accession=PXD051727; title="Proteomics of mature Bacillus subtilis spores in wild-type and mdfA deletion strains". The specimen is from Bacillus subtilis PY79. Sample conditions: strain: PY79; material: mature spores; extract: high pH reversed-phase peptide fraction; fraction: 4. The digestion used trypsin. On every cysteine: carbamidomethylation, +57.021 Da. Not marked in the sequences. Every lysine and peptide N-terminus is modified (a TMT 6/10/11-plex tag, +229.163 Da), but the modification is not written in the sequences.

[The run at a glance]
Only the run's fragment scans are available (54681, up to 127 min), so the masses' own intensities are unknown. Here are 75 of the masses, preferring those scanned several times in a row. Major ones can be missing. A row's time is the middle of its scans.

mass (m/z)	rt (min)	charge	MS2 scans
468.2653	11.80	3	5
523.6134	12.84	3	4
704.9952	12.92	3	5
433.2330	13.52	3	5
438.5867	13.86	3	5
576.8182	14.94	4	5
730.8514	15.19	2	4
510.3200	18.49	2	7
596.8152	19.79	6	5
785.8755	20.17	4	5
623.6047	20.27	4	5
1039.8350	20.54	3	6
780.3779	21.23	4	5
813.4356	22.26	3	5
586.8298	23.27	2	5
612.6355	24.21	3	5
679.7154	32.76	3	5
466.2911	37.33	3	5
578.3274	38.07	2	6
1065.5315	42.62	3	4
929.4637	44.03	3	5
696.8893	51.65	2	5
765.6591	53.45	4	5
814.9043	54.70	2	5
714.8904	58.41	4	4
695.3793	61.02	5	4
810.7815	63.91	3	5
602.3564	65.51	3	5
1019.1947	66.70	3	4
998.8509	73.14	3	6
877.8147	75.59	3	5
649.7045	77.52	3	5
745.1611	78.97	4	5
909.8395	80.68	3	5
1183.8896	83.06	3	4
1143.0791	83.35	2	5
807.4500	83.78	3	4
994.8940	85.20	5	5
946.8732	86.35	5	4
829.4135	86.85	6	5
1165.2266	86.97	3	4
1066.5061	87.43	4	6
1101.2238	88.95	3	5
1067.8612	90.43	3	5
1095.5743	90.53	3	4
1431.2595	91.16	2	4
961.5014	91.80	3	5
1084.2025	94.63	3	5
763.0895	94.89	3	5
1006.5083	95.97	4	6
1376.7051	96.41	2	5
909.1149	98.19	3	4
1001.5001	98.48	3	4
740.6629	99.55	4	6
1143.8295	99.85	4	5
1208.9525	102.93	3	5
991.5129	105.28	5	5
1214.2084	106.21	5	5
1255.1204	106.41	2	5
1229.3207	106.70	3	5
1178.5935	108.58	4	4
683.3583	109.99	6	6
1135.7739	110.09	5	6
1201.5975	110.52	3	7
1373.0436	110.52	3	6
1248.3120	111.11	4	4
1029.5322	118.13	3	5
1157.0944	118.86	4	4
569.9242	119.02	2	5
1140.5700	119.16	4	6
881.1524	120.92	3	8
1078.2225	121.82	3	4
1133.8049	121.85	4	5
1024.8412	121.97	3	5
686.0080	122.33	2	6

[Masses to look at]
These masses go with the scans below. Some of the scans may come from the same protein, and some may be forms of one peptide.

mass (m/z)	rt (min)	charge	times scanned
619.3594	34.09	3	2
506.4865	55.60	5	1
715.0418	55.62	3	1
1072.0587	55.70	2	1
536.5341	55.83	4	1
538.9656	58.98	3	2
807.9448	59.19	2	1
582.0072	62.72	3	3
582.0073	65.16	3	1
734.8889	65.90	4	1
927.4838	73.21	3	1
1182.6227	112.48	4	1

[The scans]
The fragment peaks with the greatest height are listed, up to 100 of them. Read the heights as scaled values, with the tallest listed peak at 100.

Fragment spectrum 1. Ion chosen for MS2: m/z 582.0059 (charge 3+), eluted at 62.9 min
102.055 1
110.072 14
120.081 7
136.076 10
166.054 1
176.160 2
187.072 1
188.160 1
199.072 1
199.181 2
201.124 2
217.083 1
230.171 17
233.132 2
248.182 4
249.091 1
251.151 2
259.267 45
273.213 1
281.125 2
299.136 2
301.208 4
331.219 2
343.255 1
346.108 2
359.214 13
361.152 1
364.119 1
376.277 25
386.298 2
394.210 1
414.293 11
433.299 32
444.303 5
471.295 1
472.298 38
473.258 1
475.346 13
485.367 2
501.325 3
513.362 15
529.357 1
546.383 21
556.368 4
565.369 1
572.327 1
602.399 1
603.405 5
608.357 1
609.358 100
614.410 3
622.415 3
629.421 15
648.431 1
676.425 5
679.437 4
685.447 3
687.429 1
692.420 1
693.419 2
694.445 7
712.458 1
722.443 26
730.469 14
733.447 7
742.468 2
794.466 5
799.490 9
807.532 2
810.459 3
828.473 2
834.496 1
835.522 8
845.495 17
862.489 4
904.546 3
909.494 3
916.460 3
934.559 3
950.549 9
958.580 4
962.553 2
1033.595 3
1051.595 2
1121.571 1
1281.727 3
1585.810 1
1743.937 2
Candidate peptides:
1. ELHLLN(+0.98)TM(+15.99)LGK 99%
Source protein: Catabolite control protein A (ccpA, P25144)
Interpreted peaks: b(3) = 609.358, b(2) = 472.298, y(2) = 433.299, b(4) = 722.443, y(1) = 376.277, y(3) = 546.383, y(6)-CH4SO = 845.495, tag ion = 230.171, y(4)-CH4SO = 629.421, y(5)-CH4SO = 730.469, immonium H = 110.072, b(1) = 359.214, b(6) = 950.549, b(5) = 835.522, a(4) = 694.445, a(2) = 444.303, y(5) = 794.466, y(7)-CH4SO = 958.580, b(7)-H2O = 1033.595, y(6) = 909.494, a(1) = 331.219, y(4) = 693.419, a(5) = 807.532, b(7) = 1051.595, int(N(+0.98)TM(+15.99)-H2O) = 346.108, int(LH) = 251.151, immonium E = 102.055, int(TM(+15.99)) = 249.091, y(3)-NH3 = 529.357, int(N(+0.98)TM(+15.99)) = 364.119, int(N(+0.98)T-H2O) = 199.072, int(N(+0.98)T) = 217.083

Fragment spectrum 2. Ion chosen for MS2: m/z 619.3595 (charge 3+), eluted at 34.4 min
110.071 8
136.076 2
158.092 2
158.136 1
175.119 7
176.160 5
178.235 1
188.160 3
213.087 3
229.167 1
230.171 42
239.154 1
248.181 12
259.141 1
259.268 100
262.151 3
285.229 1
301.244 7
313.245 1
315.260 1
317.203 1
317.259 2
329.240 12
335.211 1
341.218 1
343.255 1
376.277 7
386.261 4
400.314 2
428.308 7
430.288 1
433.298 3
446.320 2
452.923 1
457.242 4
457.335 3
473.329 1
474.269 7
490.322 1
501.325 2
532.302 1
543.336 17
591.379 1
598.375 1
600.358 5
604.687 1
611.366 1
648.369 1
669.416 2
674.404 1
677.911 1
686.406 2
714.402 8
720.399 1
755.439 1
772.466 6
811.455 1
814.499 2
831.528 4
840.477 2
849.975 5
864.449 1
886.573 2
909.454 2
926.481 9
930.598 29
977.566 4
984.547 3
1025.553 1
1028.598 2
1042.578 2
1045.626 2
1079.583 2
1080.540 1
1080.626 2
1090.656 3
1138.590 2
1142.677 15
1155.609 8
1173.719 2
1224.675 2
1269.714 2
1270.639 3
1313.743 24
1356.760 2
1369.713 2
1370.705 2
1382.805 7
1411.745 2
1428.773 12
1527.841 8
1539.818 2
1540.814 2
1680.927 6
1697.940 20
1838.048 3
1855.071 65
Candidate peptides:
1. VVN(+0.98)GNPN(+0.98)VKPTTR 99%
Source protein: Catabolite control protein A (ccpA, P25144)
Interpreted peaks: tag ion = 230.171, y(6) = 930.598, y(10) = 1313.743, b(3) = 543.336, y(8) = 1142.677, y(11) = 1428.773, b(1) = 329.240, b(7) = 926.481, y(12) = 1527.841, b(5) = 714.402, a(1) = 301.244, y(1) = 175.119, y(4) = 474.269, b(2) = 428.308, b(9) = 1382.805, b(4) = 600.358, y(5) = 831.528, y(4)-NH3 = 457.242, y(7)-NH3 = 1028.598, a(5) = 686.406, b(7)-NH3 = 909.454, y(11)-NH3 = 1411.745, int(PN(+0.98)VK) = 669.416, y(7) = 1045.626, y(1)-NH3 = 158.092, a(2) = 400.314, y(5)-NH3 = 814.499, y(2)-NH3 = 259.141, b(6) = 811.455, b(8) = 1025.553, y(10)-H2O^2+ = 648.369

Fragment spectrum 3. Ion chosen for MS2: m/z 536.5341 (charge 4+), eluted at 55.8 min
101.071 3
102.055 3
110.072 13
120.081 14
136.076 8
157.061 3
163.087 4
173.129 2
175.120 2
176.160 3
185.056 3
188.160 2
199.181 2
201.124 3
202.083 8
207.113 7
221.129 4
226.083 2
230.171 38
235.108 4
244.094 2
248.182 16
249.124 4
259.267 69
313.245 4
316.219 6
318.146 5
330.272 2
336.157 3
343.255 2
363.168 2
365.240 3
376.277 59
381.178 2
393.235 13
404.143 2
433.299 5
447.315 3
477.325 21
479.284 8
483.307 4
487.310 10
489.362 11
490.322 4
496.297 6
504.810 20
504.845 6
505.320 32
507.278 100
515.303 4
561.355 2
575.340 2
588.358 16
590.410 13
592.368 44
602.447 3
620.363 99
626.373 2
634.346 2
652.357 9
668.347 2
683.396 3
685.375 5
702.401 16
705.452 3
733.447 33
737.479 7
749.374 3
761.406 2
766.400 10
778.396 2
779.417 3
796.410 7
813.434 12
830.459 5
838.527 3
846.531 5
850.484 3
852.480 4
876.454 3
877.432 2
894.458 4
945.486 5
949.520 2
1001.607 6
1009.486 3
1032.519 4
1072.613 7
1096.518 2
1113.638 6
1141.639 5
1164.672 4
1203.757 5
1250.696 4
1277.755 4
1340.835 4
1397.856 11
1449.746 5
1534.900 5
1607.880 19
Candidate peptides:
1. YNIILSNSDQNM(+15.99)EK 99%
Source protein: Catabolite control protein A (ccpA, P25144)
Interpreted peaks: b(2) = 507.278, b(3) = 620.363, y(1) = 376.277, a(3) = 592.368, tag ion = 230.171, b(4) = 733.447, y(2) = 505.320, y(4)-CH4SO = 702.401, y(3)-CH4SO = 588.358, b(1) = 393.235, y(4) = 766.400, y(2)-H2O = 487.310, y(3) = 652.357, a(2) = 479.284, immonium Y = 136.076, int(SN) = 202.083, y(5)-CH4SO = 830.459, y(6)-CH4SO = 945.486, b(5) = 846.531, y(7)-CH4SO = 1032.519, y(5) = 894.458, a(4) = 705.452, int(LS) = 201.124, y(6) = 1009.486, a(1) = 365.240, y(4)-NH3 = 749.374, immonium E = 102.055, y(5)-H2O = 876.454, immonium Q = 101.071, y(5)-NH3 = 877.432, int(SNSD) = 404.143, int(DQ) = 244.094, y(7) = 1096.518, int(LS-CO) = 173.129, y(3)-H2O = 634.346

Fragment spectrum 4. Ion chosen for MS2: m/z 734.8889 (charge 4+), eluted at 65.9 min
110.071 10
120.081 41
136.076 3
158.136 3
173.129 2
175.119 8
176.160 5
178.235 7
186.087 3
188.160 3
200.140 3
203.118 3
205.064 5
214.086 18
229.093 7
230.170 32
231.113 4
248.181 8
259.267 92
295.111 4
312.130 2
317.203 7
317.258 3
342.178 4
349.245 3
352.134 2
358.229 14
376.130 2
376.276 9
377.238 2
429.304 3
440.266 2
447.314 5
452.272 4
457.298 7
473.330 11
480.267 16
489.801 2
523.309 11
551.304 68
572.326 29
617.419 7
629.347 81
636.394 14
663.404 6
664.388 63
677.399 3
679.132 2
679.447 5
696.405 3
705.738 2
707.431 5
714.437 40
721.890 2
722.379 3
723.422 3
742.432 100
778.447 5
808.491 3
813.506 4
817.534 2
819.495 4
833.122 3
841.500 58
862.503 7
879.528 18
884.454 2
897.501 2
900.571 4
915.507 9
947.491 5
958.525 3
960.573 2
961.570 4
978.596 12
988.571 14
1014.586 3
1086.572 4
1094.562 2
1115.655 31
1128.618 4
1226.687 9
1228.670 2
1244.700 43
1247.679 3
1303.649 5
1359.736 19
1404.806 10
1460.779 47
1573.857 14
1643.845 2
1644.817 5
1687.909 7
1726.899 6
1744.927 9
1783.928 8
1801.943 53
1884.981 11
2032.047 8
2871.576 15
Candidate peptides:
1. QVDGIVFM(+15.99)GGNITDEHVAEFKR 99%
Source protein: Catabolite control protein A (ccpA, P25144)
Interpreted peaks: b(5) = 742.432, b(4) = 629.347, b(6) = 841.500, y(14) = 1801.943, y(10) = 1460.779, y(8) = 1244.700, immonium F = 120.081, a(5) = 714.437, tag ion = 230.170, y(7) = 1115.655, b(3) = 572.326, y(9) = 1359.736, y(5) = 879.528, b(7) = 988.571, b(1) = 358.229, y(11) = 1573.857, y(6) = 978.596, y(15)-CH4SO = 1884.981, immonium H = 110.071, y(8)-H2O = 1226.687, y(13) = 1744.927, y(14)-H2O = 1783.928, y(1) = 175.119, y(16)-CH4SO = 2032.047, b(2) = 457.298, int(GGN) = 229.093, y(12) = 1687.909, y(5)-NH3 = 862.503, y(13)-H2O = 1726.899, int(M(+15.99)G) = 205.064, y(3) = 679.447, y(6)-NH3 = 961.570, a(6) = 813.506, int(FM(+15.99)) = 295.111, int(GGNI) = 342.178, y(4) = 808.491, a(2) = 429.304, y(10)-NH3^2+ = 722.379, int(M(+15.99)GGN) = 376.130, y(6)^2+ = 489.801, y(10)-H2O^2+ = 721.890, a(7) = 960.573, int(FM(+15.99)G) = 352.134, y(5)^2+ = 440.266

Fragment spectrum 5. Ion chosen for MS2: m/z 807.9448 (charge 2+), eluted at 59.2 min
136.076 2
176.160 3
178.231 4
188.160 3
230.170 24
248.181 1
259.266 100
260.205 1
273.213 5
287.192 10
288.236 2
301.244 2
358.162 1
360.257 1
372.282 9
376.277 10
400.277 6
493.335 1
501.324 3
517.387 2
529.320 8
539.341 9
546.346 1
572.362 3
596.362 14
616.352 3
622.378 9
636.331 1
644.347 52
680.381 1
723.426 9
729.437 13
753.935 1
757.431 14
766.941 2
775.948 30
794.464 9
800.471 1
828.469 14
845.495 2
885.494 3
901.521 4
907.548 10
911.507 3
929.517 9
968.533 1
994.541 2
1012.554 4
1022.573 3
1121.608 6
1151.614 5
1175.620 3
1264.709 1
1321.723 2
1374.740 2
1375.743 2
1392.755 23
Candidate peptides:
1. GIEDIATM(+15.99)YK 99%
Source protein: Catabolite control protein A (ccpA, P25144)
Interpreted peaks: b(4) = 644.347, p-CH4SO^2+ = 775.948, tag ion = 230.170, b(5) = 757.431, b(6) = 828.469, a(5) = 729.437, y(1) = 376.277, b(1) = 287.192, y(6)-CH4SO = 907.548, y(5)-CH4SO = 794.464, b(7) = 929.517, y(2) = 539.341, y(4)-CH4SO = 723.426, a(2) = 372.282, y(3)-CH4SO = 622.378, b(3) = 529.320, b(2) = 400.277, y(8)-CH4SO = 1151.614, b(8)-CH4SO = 1012.554, a(7) = 901.521, y(7)-CH4SO = 1022.573, a(3) = 501.324, b(7)-H2O = 911.507, a(4) = 616.352, b(9)-CH4SO = 1175.620, immonium Y = 136.076, a(6) = 800.471, y(9)-CH4SO = 1264.709, int(IED) = 358.162

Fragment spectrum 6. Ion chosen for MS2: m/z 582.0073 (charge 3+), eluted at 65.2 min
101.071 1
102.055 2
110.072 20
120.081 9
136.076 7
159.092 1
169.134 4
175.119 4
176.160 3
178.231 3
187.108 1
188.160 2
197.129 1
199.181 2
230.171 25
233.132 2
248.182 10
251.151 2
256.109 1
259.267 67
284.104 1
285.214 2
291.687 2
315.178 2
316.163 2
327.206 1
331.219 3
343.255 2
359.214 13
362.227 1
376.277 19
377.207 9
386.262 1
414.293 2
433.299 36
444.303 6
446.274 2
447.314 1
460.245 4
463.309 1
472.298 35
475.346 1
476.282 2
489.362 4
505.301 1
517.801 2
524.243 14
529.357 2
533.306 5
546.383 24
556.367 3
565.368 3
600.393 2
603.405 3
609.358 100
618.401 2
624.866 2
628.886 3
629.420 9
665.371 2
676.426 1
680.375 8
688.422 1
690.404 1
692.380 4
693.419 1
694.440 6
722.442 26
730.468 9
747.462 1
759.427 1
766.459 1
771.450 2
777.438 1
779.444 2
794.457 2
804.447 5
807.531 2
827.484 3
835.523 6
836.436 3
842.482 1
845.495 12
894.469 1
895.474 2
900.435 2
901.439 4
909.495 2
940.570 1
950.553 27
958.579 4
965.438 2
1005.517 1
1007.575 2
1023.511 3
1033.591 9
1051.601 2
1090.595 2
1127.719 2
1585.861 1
The same precursor as scan 1, but 2 min later. Recurring here: that scan's b(5), b(6), b(7), y(1), y(2), y(3), y(4) and y(6).
Candidate peptides:
1. ELHLLN(+0.98)TM(+15.99)LGK 99%
Source protein: Catabolite control protein A (ccpA, P25144)
Interpreted peaks: b(3) = 609.358, y(2) = 433.299, b(2) = 472.298, b(6) = 950.553, b(4) = 722.442, tag ion = 230.171, y(3) = 546.383, immonium H = 110.072, y(1) = 376.277, b(1) = 359.214, y(6)-CH4SO = 845.495, y(5)-CH4SO = 730.468, y(4)-CH4SO = 629.420, b(7)-H2O = 1033.591, b(5) = 835.523, a(2) = 444.303, y(7)-CH4SO = 958.579, a(1) = 331.219, a(5) = 807.531, y(6) = 909.495, b(7) = 1051.601, immonium E = 102.055, int(LH) = 251.151, y(3)-NH3 = 529.357, y(4) = 693.419, y(5)-NH3 = 777.438

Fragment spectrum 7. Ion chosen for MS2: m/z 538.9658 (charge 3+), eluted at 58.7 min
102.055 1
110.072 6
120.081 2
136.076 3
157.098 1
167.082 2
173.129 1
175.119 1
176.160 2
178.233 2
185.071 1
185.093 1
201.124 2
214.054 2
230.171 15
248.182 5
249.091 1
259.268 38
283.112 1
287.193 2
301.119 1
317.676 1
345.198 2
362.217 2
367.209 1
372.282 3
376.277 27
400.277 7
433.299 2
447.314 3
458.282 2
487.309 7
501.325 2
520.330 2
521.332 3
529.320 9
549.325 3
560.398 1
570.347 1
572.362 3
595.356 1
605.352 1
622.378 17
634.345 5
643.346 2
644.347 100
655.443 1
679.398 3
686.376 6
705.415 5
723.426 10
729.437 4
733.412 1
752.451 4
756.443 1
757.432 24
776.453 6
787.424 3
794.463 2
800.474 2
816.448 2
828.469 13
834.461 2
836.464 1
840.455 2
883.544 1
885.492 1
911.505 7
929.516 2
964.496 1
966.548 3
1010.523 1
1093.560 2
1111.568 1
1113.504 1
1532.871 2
The same neutral mass as scan 5, at another charge and at about the same time. Shared peaks include scan 5's b(1), b(2), b(3), b(4), b(5), b(6), b(7) and y(1).
Candidate peptides:
1. GIEDIATM(+15.99)YK 99%
Source protein: Catabolite control protein A (ccpA, P25144)
Interpreted peaks: b(4) = 644.347, y(1) = 376.277, b(5) = 757.432, y(3)-CH4SO = 622.378, tag ion = 230.171, b(6) = 828.469, y(4)-CH4SO = 723.426, b(3) = 529.320, b(7)-H2O = 911.505, b(2) = 400.277, y(3) = 686.376, a(5) = 729.437, immonium Y = 136.076, y(4) = 787.424, y(2)-H2O = 521.332, a(2) = 372.282, y(5)-CH4SO = 794.463, b(1) = 287.193, y(5)-H2O = 840.455, b(7) = 929.516, a(6) = 800.474, a(3) = 501.325, immonium E = 102.055, int(TM(+15.99)) = 249.091

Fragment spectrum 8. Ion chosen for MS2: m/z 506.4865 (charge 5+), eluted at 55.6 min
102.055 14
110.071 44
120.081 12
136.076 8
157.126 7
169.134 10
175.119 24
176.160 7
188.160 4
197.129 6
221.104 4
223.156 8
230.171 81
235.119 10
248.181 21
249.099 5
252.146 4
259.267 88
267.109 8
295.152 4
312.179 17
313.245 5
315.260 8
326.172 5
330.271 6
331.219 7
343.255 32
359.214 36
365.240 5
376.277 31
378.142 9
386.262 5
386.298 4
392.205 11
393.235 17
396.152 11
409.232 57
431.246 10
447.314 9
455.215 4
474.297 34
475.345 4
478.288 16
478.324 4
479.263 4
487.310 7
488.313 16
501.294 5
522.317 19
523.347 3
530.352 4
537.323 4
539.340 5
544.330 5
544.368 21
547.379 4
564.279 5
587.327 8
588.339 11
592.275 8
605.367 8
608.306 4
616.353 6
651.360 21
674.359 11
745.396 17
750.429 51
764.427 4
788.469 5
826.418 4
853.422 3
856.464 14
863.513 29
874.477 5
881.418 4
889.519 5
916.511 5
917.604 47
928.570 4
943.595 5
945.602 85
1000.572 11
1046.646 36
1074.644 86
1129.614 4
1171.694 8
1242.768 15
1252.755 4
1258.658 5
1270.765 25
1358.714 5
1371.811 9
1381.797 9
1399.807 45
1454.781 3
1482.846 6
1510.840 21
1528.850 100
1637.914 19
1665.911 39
Candidate peptides:
1. LMNKEPVEEHIVELPHR 99%
Source protein: Catabolite control protein A (ccpA, P25144)
Interpreted peaks: b(9) = 1528.850, b(5) = 1074.644, b(4) = 945.602, tag ion = 230.171, y(3) = 409.232, y(6) = 750.429, a(4) = 917.604, b(8) = 1399.807, immonium H = 110.071, b(10) = 1665.911, a(5) = 1046.646, b(2) = 474.297, b(1) = 343.255, y(7) = 863.513, b(7) = 1270.765, y(1) = 175.119, y(5) = 651.360, b(9)-H2O = 1510.840, a(10) = 1637.914, y(4) = 522.317, y(2) = 312.179, a(7) = 1242.768, immonium E = 102.055, int(EEH) = 396.152, y(8) = 1000.572, y(3)-NH3 = 392.205, b(3) = 588.339, int(PH) = 235.119, int(PV-CO) = 169.134, int(EEH-H2O) = 378.142, b(8)-H2O = 1381.797, a(8) = 1371.811, b(6) = 1171.694, int(PVEEH) = 592.275, a(1) = 315.260, int(EH) = 267.109, int(KE) = 487.310, int(PV) = 197.129, int(EH-H2O) = 249.099, y(10) = 1258.658, int(EPV) = 326.172, y(9) = 1129.614, b(7)-H2O = 1252.755, y(2)-NH3 = 295.152, int(EPVE) = 455.215, int(EHIV) = 479.263, b(4)-NH3 = 928.570, y(12) = 1454.781

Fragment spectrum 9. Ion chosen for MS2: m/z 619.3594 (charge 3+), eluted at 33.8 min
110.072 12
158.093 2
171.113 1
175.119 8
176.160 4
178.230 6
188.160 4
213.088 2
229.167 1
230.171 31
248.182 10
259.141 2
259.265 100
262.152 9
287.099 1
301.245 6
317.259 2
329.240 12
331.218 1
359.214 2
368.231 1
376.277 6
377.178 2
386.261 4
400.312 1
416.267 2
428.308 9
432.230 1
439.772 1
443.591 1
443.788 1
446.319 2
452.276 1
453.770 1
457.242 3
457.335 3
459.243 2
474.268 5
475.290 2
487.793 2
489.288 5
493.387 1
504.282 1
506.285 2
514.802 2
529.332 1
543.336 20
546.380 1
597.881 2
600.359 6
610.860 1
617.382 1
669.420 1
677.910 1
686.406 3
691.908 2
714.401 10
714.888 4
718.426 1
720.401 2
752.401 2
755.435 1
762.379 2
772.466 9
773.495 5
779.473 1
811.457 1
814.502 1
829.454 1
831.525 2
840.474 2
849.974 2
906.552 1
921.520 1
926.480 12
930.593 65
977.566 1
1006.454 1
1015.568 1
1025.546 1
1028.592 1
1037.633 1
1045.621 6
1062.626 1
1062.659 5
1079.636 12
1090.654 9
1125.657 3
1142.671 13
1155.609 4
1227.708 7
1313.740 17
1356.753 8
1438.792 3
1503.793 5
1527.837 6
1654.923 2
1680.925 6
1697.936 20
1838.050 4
The same precursor as scan 2. Recurring here: scan 2's y(1), y(4), y(5), y(6), y(7), y(8), y(10) and y(12).
Candidate peptides:
1. VVN(+0.98)GNPN(+0.98)VKPTTR 99%
Source protein: Catabolite control protein A (ccpA, P25144)
Interpreted peaks: y(6) = 930.593, tag ion = 230.171, b(3) = 543.336, y(10) = 1313.740, y(8) = 1142.671, b(7) = 926.480, b(1) = 329.240, b(5) = 714.401, b(2) = 428.308, y(1) = 175.119, b(4) = 600.359, y(7) = 1045.621, a(1) = 301.245, y(12) = 1527.837, y(4) = 474.268, y(11)^2+ = 714.888, a(5) = 686.406, y(4)-NH3 = 457.242, y(8)-NH3 = 1125.657, y(5) = 831.525, b(9)^2+ = 691.908, y(5)^2+ = 416.267, y(7)-NH3^2+ = 514.802, y(1)-NH3 = 158.093, y(2)-NH3 = 259.141, y(5)-NH3 = 814.502, a(2) = 400.312, y(7)-NH3 = 1028.592, int(N(+0.98)GN) = 287.099, b(6) = 811.457, b(8) = 1025.546

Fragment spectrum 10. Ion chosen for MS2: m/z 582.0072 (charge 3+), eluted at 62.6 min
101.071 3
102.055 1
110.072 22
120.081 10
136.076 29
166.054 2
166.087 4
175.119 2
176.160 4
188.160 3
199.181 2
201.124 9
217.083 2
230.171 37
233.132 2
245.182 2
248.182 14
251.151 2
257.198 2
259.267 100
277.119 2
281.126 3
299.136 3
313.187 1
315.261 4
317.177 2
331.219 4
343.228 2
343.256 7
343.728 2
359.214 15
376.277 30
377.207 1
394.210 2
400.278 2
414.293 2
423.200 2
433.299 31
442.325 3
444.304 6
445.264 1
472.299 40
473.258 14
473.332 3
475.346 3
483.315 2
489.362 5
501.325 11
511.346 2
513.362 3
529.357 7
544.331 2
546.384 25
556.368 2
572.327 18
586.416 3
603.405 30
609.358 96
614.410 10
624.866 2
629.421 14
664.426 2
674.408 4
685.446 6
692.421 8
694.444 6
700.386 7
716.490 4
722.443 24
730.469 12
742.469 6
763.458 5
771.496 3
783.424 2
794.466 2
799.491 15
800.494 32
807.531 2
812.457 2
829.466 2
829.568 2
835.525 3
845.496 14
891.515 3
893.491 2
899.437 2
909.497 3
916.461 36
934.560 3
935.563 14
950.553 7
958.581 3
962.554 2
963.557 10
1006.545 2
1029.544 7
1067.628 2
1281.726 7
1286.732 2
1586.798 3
The same precursor as scan 6, but 3 min earlier. Recurring here: scan 6's b(3), b(4), b(5), b(6), y(1), y(2), y(3) and y(6).
Candidate peptides:
1. ELHLLN(+0.98)TM(+15.99)LGK 90%
Source protein: Catabolite control protein A (ccpA, P25144)
Interpreted peaks: b(3) = 609.358, b(2) = 472.299, tag ion = 230.171, y(2) = 433.299, y(1) = 376.277, y(3) = 546.384, b(4) = 722.443, immonium H = 110.072, b(1) = 359.214, y(4)-CH4SO = 629.421, y(6)-CH4SO = 845.496, y(5)-CH4SO = 730.469, y(3)-NH3 = 529.357, b(6) = 950.553, a(4) = 694.444, a(2) = 444.304, a(1) = 331.219, b(5) = 835.525, y(7)-CH4SO = 958.581, y(6) = 909.497, y(5) = 794.466, a(5) = 807.531, immonium E = 102.055

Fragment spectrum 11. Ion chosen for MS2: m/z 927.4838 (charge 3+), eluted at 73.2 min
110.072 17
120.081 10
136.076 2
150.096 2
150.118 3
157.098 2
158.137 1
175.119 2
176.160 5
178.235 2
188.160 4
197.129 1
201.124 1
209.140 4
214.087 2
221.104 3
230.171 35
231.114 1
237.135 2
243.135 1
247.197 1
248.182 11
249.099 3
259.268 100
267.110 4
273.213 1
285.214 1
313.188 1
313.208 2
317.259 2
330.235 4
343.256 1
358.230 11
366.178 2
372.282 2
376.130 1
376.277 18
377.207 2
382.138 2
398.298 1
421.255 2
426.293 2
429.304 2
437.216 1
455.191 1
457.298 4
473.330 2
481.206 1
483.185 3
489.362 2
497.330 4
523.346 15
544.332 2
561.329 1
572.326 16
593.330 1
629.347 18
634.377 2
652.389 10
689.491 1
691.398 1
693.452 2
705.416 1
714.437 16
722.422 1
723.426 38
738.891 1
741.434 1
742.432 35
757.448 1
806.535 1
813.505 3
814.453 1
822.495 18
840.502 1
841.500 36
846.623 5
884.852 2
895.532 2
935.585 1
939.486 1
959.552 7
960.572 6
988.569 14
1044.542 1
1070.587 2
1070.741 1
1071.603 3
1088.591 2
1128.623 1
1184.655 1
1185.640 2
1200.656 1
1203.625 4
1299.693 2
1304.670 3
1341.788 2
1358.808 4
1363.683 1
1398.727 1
Compared with scan 4, this peptide measures about 156.10 Da lighter. Recurring here: scan 4's b(1), b(2), b(3), b(4), b(5), b(6) and b(7). Moved by the same mass: that scan's y(3) to 523.346 (y(2) here), y(4) to 652.389 (y(3) here), y(5) to 723.426 (y(4) here), y(6) to 822.495 (y(5) here), y(7) to 959.552 (y(6) here).
Candidate peptides:
1. QVDGIVFM(+15.99)GGNITDEHVAEFK 99%
Source protein: Catabolite control protein A (ccpA, P25144)
Interpreted peaks: y(4) = 723.426, b(6) = 841.500, b(5) = 742.432, tag ion = 230.171, y(1) = 376.277, y(5) = 822.495, b(4) = 629.347, immonium H = 110.072, b(3) = 572.326, a(5) = 714.437, y(2) = 523.346, b(7) = 988.569, b(1) = 358.230, y(3) = 652.389, immonium F = 120.081, y(6) = 959.552, a(7) = 960.572, b(2) = 457.298, int(EH) = 267.110, int(HV-CO) = 209.140, a(1) = 330.235, y(8) = 1203.625, int(EH-H2O) = 249.099, b(8)-CH4SO = 1071.603, a(6) = 813.505, y(9) = 1304.670, int(TDEH) = 483.185, y(7) = 1088.591, int(HV) = 237.135, b(11)-CH4SO = 1299.693, y(3)-H2O = 634.377, y(7)-H2O = 1070.587, int(DEH) = 382.138, a(2) = 429.304, a(3) = 544.332, int(EHV) = 366.178, b(9)-CH4SO = 1128.623, int(M(+15.99)GGN) = 376.130, int(DEHV) = 481.206, b(11) = 1363.683, int(EHVA) = 437.216, y(4)-H2O = 705.416

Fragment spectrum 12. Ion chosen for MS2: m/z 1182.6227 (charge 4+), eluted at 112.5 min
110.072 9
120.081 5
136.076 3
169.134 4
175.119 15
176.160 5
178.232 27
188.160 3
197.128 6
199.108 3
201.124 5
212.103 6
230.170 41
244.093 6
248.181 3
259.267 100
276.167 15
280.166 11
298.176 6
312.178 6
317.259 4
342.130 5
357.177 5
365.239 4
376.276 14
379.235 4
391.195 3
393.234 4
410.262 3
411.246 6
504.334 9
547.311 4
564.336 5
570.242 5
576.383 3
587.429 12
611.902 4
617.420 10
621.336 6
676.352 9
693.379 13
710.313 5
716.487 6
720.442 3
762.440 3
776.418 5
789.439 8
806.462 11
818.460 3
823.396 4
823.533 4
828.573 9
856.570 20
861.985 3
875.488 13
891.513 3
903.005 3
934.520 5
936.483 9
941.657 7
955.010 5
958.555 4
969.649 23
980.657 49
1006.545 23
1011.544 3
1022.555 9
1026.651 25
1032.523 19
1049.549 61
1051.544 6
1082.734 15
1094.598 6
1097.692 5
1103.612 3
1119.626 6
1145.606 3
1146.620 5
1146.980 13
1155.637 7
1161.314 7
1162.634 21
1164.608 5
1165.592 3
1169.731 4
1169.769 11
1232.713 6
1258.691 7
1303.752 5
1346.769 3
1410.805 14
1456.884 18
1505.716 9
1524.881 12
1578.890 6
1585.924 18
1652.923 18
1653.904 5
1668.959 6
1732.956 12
Candidate peptides:
1. KPTAILSATDEM(+15.99)ALGIIHAAQDQGLSIPEDLDIIGFDN(+0.98)TR picked at isotope +2 90%
Source protein: Catabolite control protein A (ccpA, P25144)
Interpreted peaks: tag ion = 230.170, b(5) = 969.649, b(4) = 856.570, b(10) = 1456.884, b(11) = 1585.924, b(6) = 1082.734, y(1) = 175.119, y(2) = 276.167, b(1) = 587.429, b(12) = 1732.956, b(7) = 1169.769, int(SIP-H2O) = 280.166, y(8) = 936.483, a(4) = 828.573, immonium H = 110.072, y(13) = 1505.716, a(5) = 941.657, int(SIP) = 298.176, b(12)-CH4SO = 1668.959, int(PEDLD) = 570.242, y(6) = 710.313, immonium F = 120.081, int(PED) = 342.130, y(7) = 823.396, b(8)-H2O^2+ = 611.902, y(3) = 391.195, b(7)-H2O^2+ = 576.383

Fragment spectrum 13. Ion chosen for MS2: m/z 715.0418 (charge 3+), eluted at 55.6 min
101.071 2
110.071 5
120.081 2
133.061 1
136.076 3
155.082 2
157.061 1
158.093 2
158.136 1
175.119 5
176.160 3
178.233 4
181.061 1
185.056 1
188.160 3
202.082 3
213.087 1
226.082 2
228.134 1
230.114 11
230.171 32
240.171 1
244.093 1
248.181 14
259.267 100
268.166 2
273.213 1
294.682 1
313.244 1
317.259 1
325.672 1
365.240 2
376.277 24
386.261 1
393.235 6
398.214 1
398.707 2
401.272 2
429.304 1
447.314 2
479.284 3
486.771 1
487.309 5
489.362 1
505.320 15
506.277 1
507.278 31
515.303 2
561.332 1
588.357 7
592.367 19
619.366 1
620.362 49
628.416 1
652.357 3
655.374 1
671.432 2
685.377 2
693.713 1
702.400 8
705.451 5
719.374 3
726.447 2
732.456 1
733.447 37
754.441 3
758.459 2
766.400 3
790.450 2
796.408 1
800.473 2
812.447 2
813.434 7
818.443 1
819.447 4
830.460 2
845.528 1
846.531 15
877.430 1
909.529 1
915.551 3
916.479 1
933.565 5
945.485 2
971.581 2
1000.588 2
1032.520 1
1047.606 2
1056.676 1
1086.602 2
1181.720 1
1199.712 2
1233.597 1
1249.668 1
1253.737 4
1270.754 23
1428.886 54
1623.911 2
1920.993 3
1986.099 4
The same neutral mass as scan 3, in a different charge state and at about the same time. Shared peaks include scan 3's b(2), b(3), b(4), b(5), y(1), y(2), y(3) and y(4).
Candidate peptides:
1. YNIILSNSDQNM(+15.99)EK 99%
Source protein: Catabolite control protein A (ccpA, P25144)
Interpreted peaks: b(3) = 620.362, b(4) = 733.447, tag ion = 230.171, b(2) = 507.278, y(1) = 376.277, a(3) = 592.367, y(2) = 505.320, b(5) = 846.531, y(4)-CH4SO = 702.400, y(3)-CH4SO = 588.357, b(1) = 393.235, b(6) = 933.565, a(4) = 705.451, y(2)-H2O = 487.309, b(6)-H2O = 915.551, y(3) = 652.357, a(2) = 479.284, y(4) = 766.400, immonium Y = 136.076, a(1) = 365.240, immonium Q = 101.071, y(5)-CH4SO = 830.460, b(7) = 1047.606, y(6)-CH4SO = 945.485, y(7)-CH4SO = 1032.520, p-CH4SO^3+ = 693.713, y(9)-CH4SO = 1233.597, b(9) = 1249.668, y(5)-NH3 = 877.430

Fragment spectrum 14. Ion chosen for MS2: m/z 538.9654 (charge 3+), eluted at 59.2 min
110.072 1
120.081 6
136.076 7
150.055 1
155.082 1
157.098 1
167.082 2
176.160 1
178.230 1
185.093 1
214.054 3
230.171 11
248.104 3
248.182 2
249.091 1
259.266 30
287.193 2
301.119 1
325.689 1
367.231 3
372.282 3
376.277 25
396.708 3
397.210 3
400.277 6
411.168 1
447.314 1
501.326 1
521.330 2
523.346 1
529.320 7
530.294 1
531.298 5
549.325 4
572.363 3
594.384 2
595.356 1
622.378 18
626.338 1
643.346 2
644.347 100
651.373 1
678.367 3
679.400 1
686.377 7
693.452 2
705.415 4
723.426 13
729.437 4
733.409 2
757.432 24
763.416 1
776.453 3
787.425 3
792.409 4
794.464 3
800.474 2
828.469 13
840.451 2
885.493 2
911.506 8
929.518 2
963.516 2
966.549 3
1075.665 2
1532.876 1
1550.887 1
The same neutral mass as scan 5, in a different charge state and at about the same time. The peaks in common include scan 5's b(1), b(2), b(3), b(4), b(5), b(6), b(7) and y(1).
Candidate peptides:
1. GIEDIATM(+15.99)YK 99%
Source protein: Catabolite control protein A (ccpA, P25144)
Interpreted peaks: b(4) = 644.347, y(1) = 376.277, b(5) = 757.432, y(3)-CH4SO = 622.378, b(6) = 828.469, y(4)-CH4SO = 723.426, tag ion = 230.171, b(7)-H2O = 911.506, b(3) = 529.320, immonium Y = 136.076, y(3) = 686.377, b(2) = 400.277, a(5) = 729.437, y(4) = 787.425, a(2) = 372.282, y(5)-CH4SO = 794.464, b(1) = 287.193, a(6) = 800.474, y(2)-H2O = 521.330, b(7) = 929.518, y(5)-H2O = 840.451, int(TM(+15.99)) = 249.091, a(3) = 501.326, b(4)-H2O = 626.338

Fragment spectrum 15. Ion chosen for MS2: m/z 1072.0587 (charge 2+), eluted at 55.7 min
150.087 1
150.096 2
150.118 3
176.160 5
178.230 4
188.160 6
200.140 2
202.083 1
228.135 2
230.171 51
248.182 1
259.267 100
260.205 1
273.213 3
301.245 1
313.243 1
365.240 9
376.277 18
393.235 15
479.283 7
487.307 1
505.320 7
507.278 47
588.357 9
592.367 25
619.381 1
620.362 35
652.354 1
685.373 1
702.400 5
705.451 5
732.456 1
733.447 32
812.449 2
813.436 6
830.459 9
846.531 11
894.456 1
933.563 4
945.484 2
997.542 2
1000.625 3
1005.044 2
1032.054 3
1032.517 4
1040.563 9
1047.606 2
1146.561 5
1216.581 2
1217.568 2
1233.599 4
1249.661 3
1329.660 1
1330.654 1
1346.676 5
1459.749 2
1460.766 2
Same neutral mass as scan 13, in a different charge state and at about the same time. Shared peaks include scan 13's b(4), b(5), b(6), b(7), b(9), y(1), y(2) and y(3).
Candidate peptides:
1. YNIILSNSDQNM(+15.99)EK 99%
Source protein: Catabolite control protein A (ccpA, P25144)
Interpreted peaks: tag ion = 230.171, b(2) = 507.278, b(3) = 620.362, b(4) = 733.447, a(3) = 592.367, y(1) = 376.277, b(1) = 393.235, b(5) = 846.531, a(1) = 365.240, y(3)-CH4SO = 588.357, y(5)-CH4SO = 830.459, y(2) = 505.320, a(2) = 479.283, y(4)-CH4SO = 702.400, y(8)-CH4SO = 1146.561, y(10)-CH4SO = 1346.676, a(4) = 705.451, y(9)-CH4SO = 1233.599, y(7)-CH4SO = 1032.517, b(6) = 933.563, b(9) = 1249.661, b(7) = 1047.606, int(NI) = 228.135, y(6)-CH4SO = 945.484, int(NI-CO) = 200.140, y(3) = 652.354, y(2)-H2O = 487.307, y(5) = 894.456, int(SN) = 202.083

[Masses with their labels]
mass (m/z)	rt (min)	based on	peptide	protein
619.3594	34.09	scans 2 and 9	VVN(+0.98)GNPN(+0.98)VKPTTR	ccpA
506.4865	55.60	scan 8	LMNKEPVEEHIVELPHR	ccpA
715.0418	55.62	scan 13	YNIILSNSDQNM(+15.99)EK	ccpA
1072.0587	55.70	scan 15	YNIILSNSDQNM(+15.99)EK	ccpA
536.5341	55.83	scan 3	YNIILSNSDQNM(+15.99)EK	ccpA
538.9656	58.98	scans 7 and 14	GIEDIATM(+15.99)YK	ccpA
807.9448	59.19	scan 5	GIEDIATM(+15.99)YK	ccpA
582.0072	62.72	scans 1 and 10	ELHLLN(+0.98)TM(+15.99)LGK	ccpA
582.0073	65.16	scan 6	ELHLLN(+0.98)TM(+15.99)LGK	ccpA
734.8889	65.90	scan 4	QVDGIVFM(+15.99)GGNITDEHVAEFKR	ccpA
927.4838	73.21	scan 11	QVDGIVFM(+15.99)GGNITDEHVAEFK	ccpA
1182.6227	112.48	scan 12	KPTAILSATDEM(+15.99)ALGIIHAAQDQGLSIPEDLDIIGFDN(+0.98)TR picked at isotope +2	ccpA

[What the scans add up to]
- Scans 1, 2, 3, 4, 5, 6, 7, 8, 9, 10, 11, 12, 13, 14 and 15: 8 peptides of Catabolite control protein A (ccpA, P25144). These scans cover residues 23-35, 82-138, 240-279 and 309-325 of its 334 residues.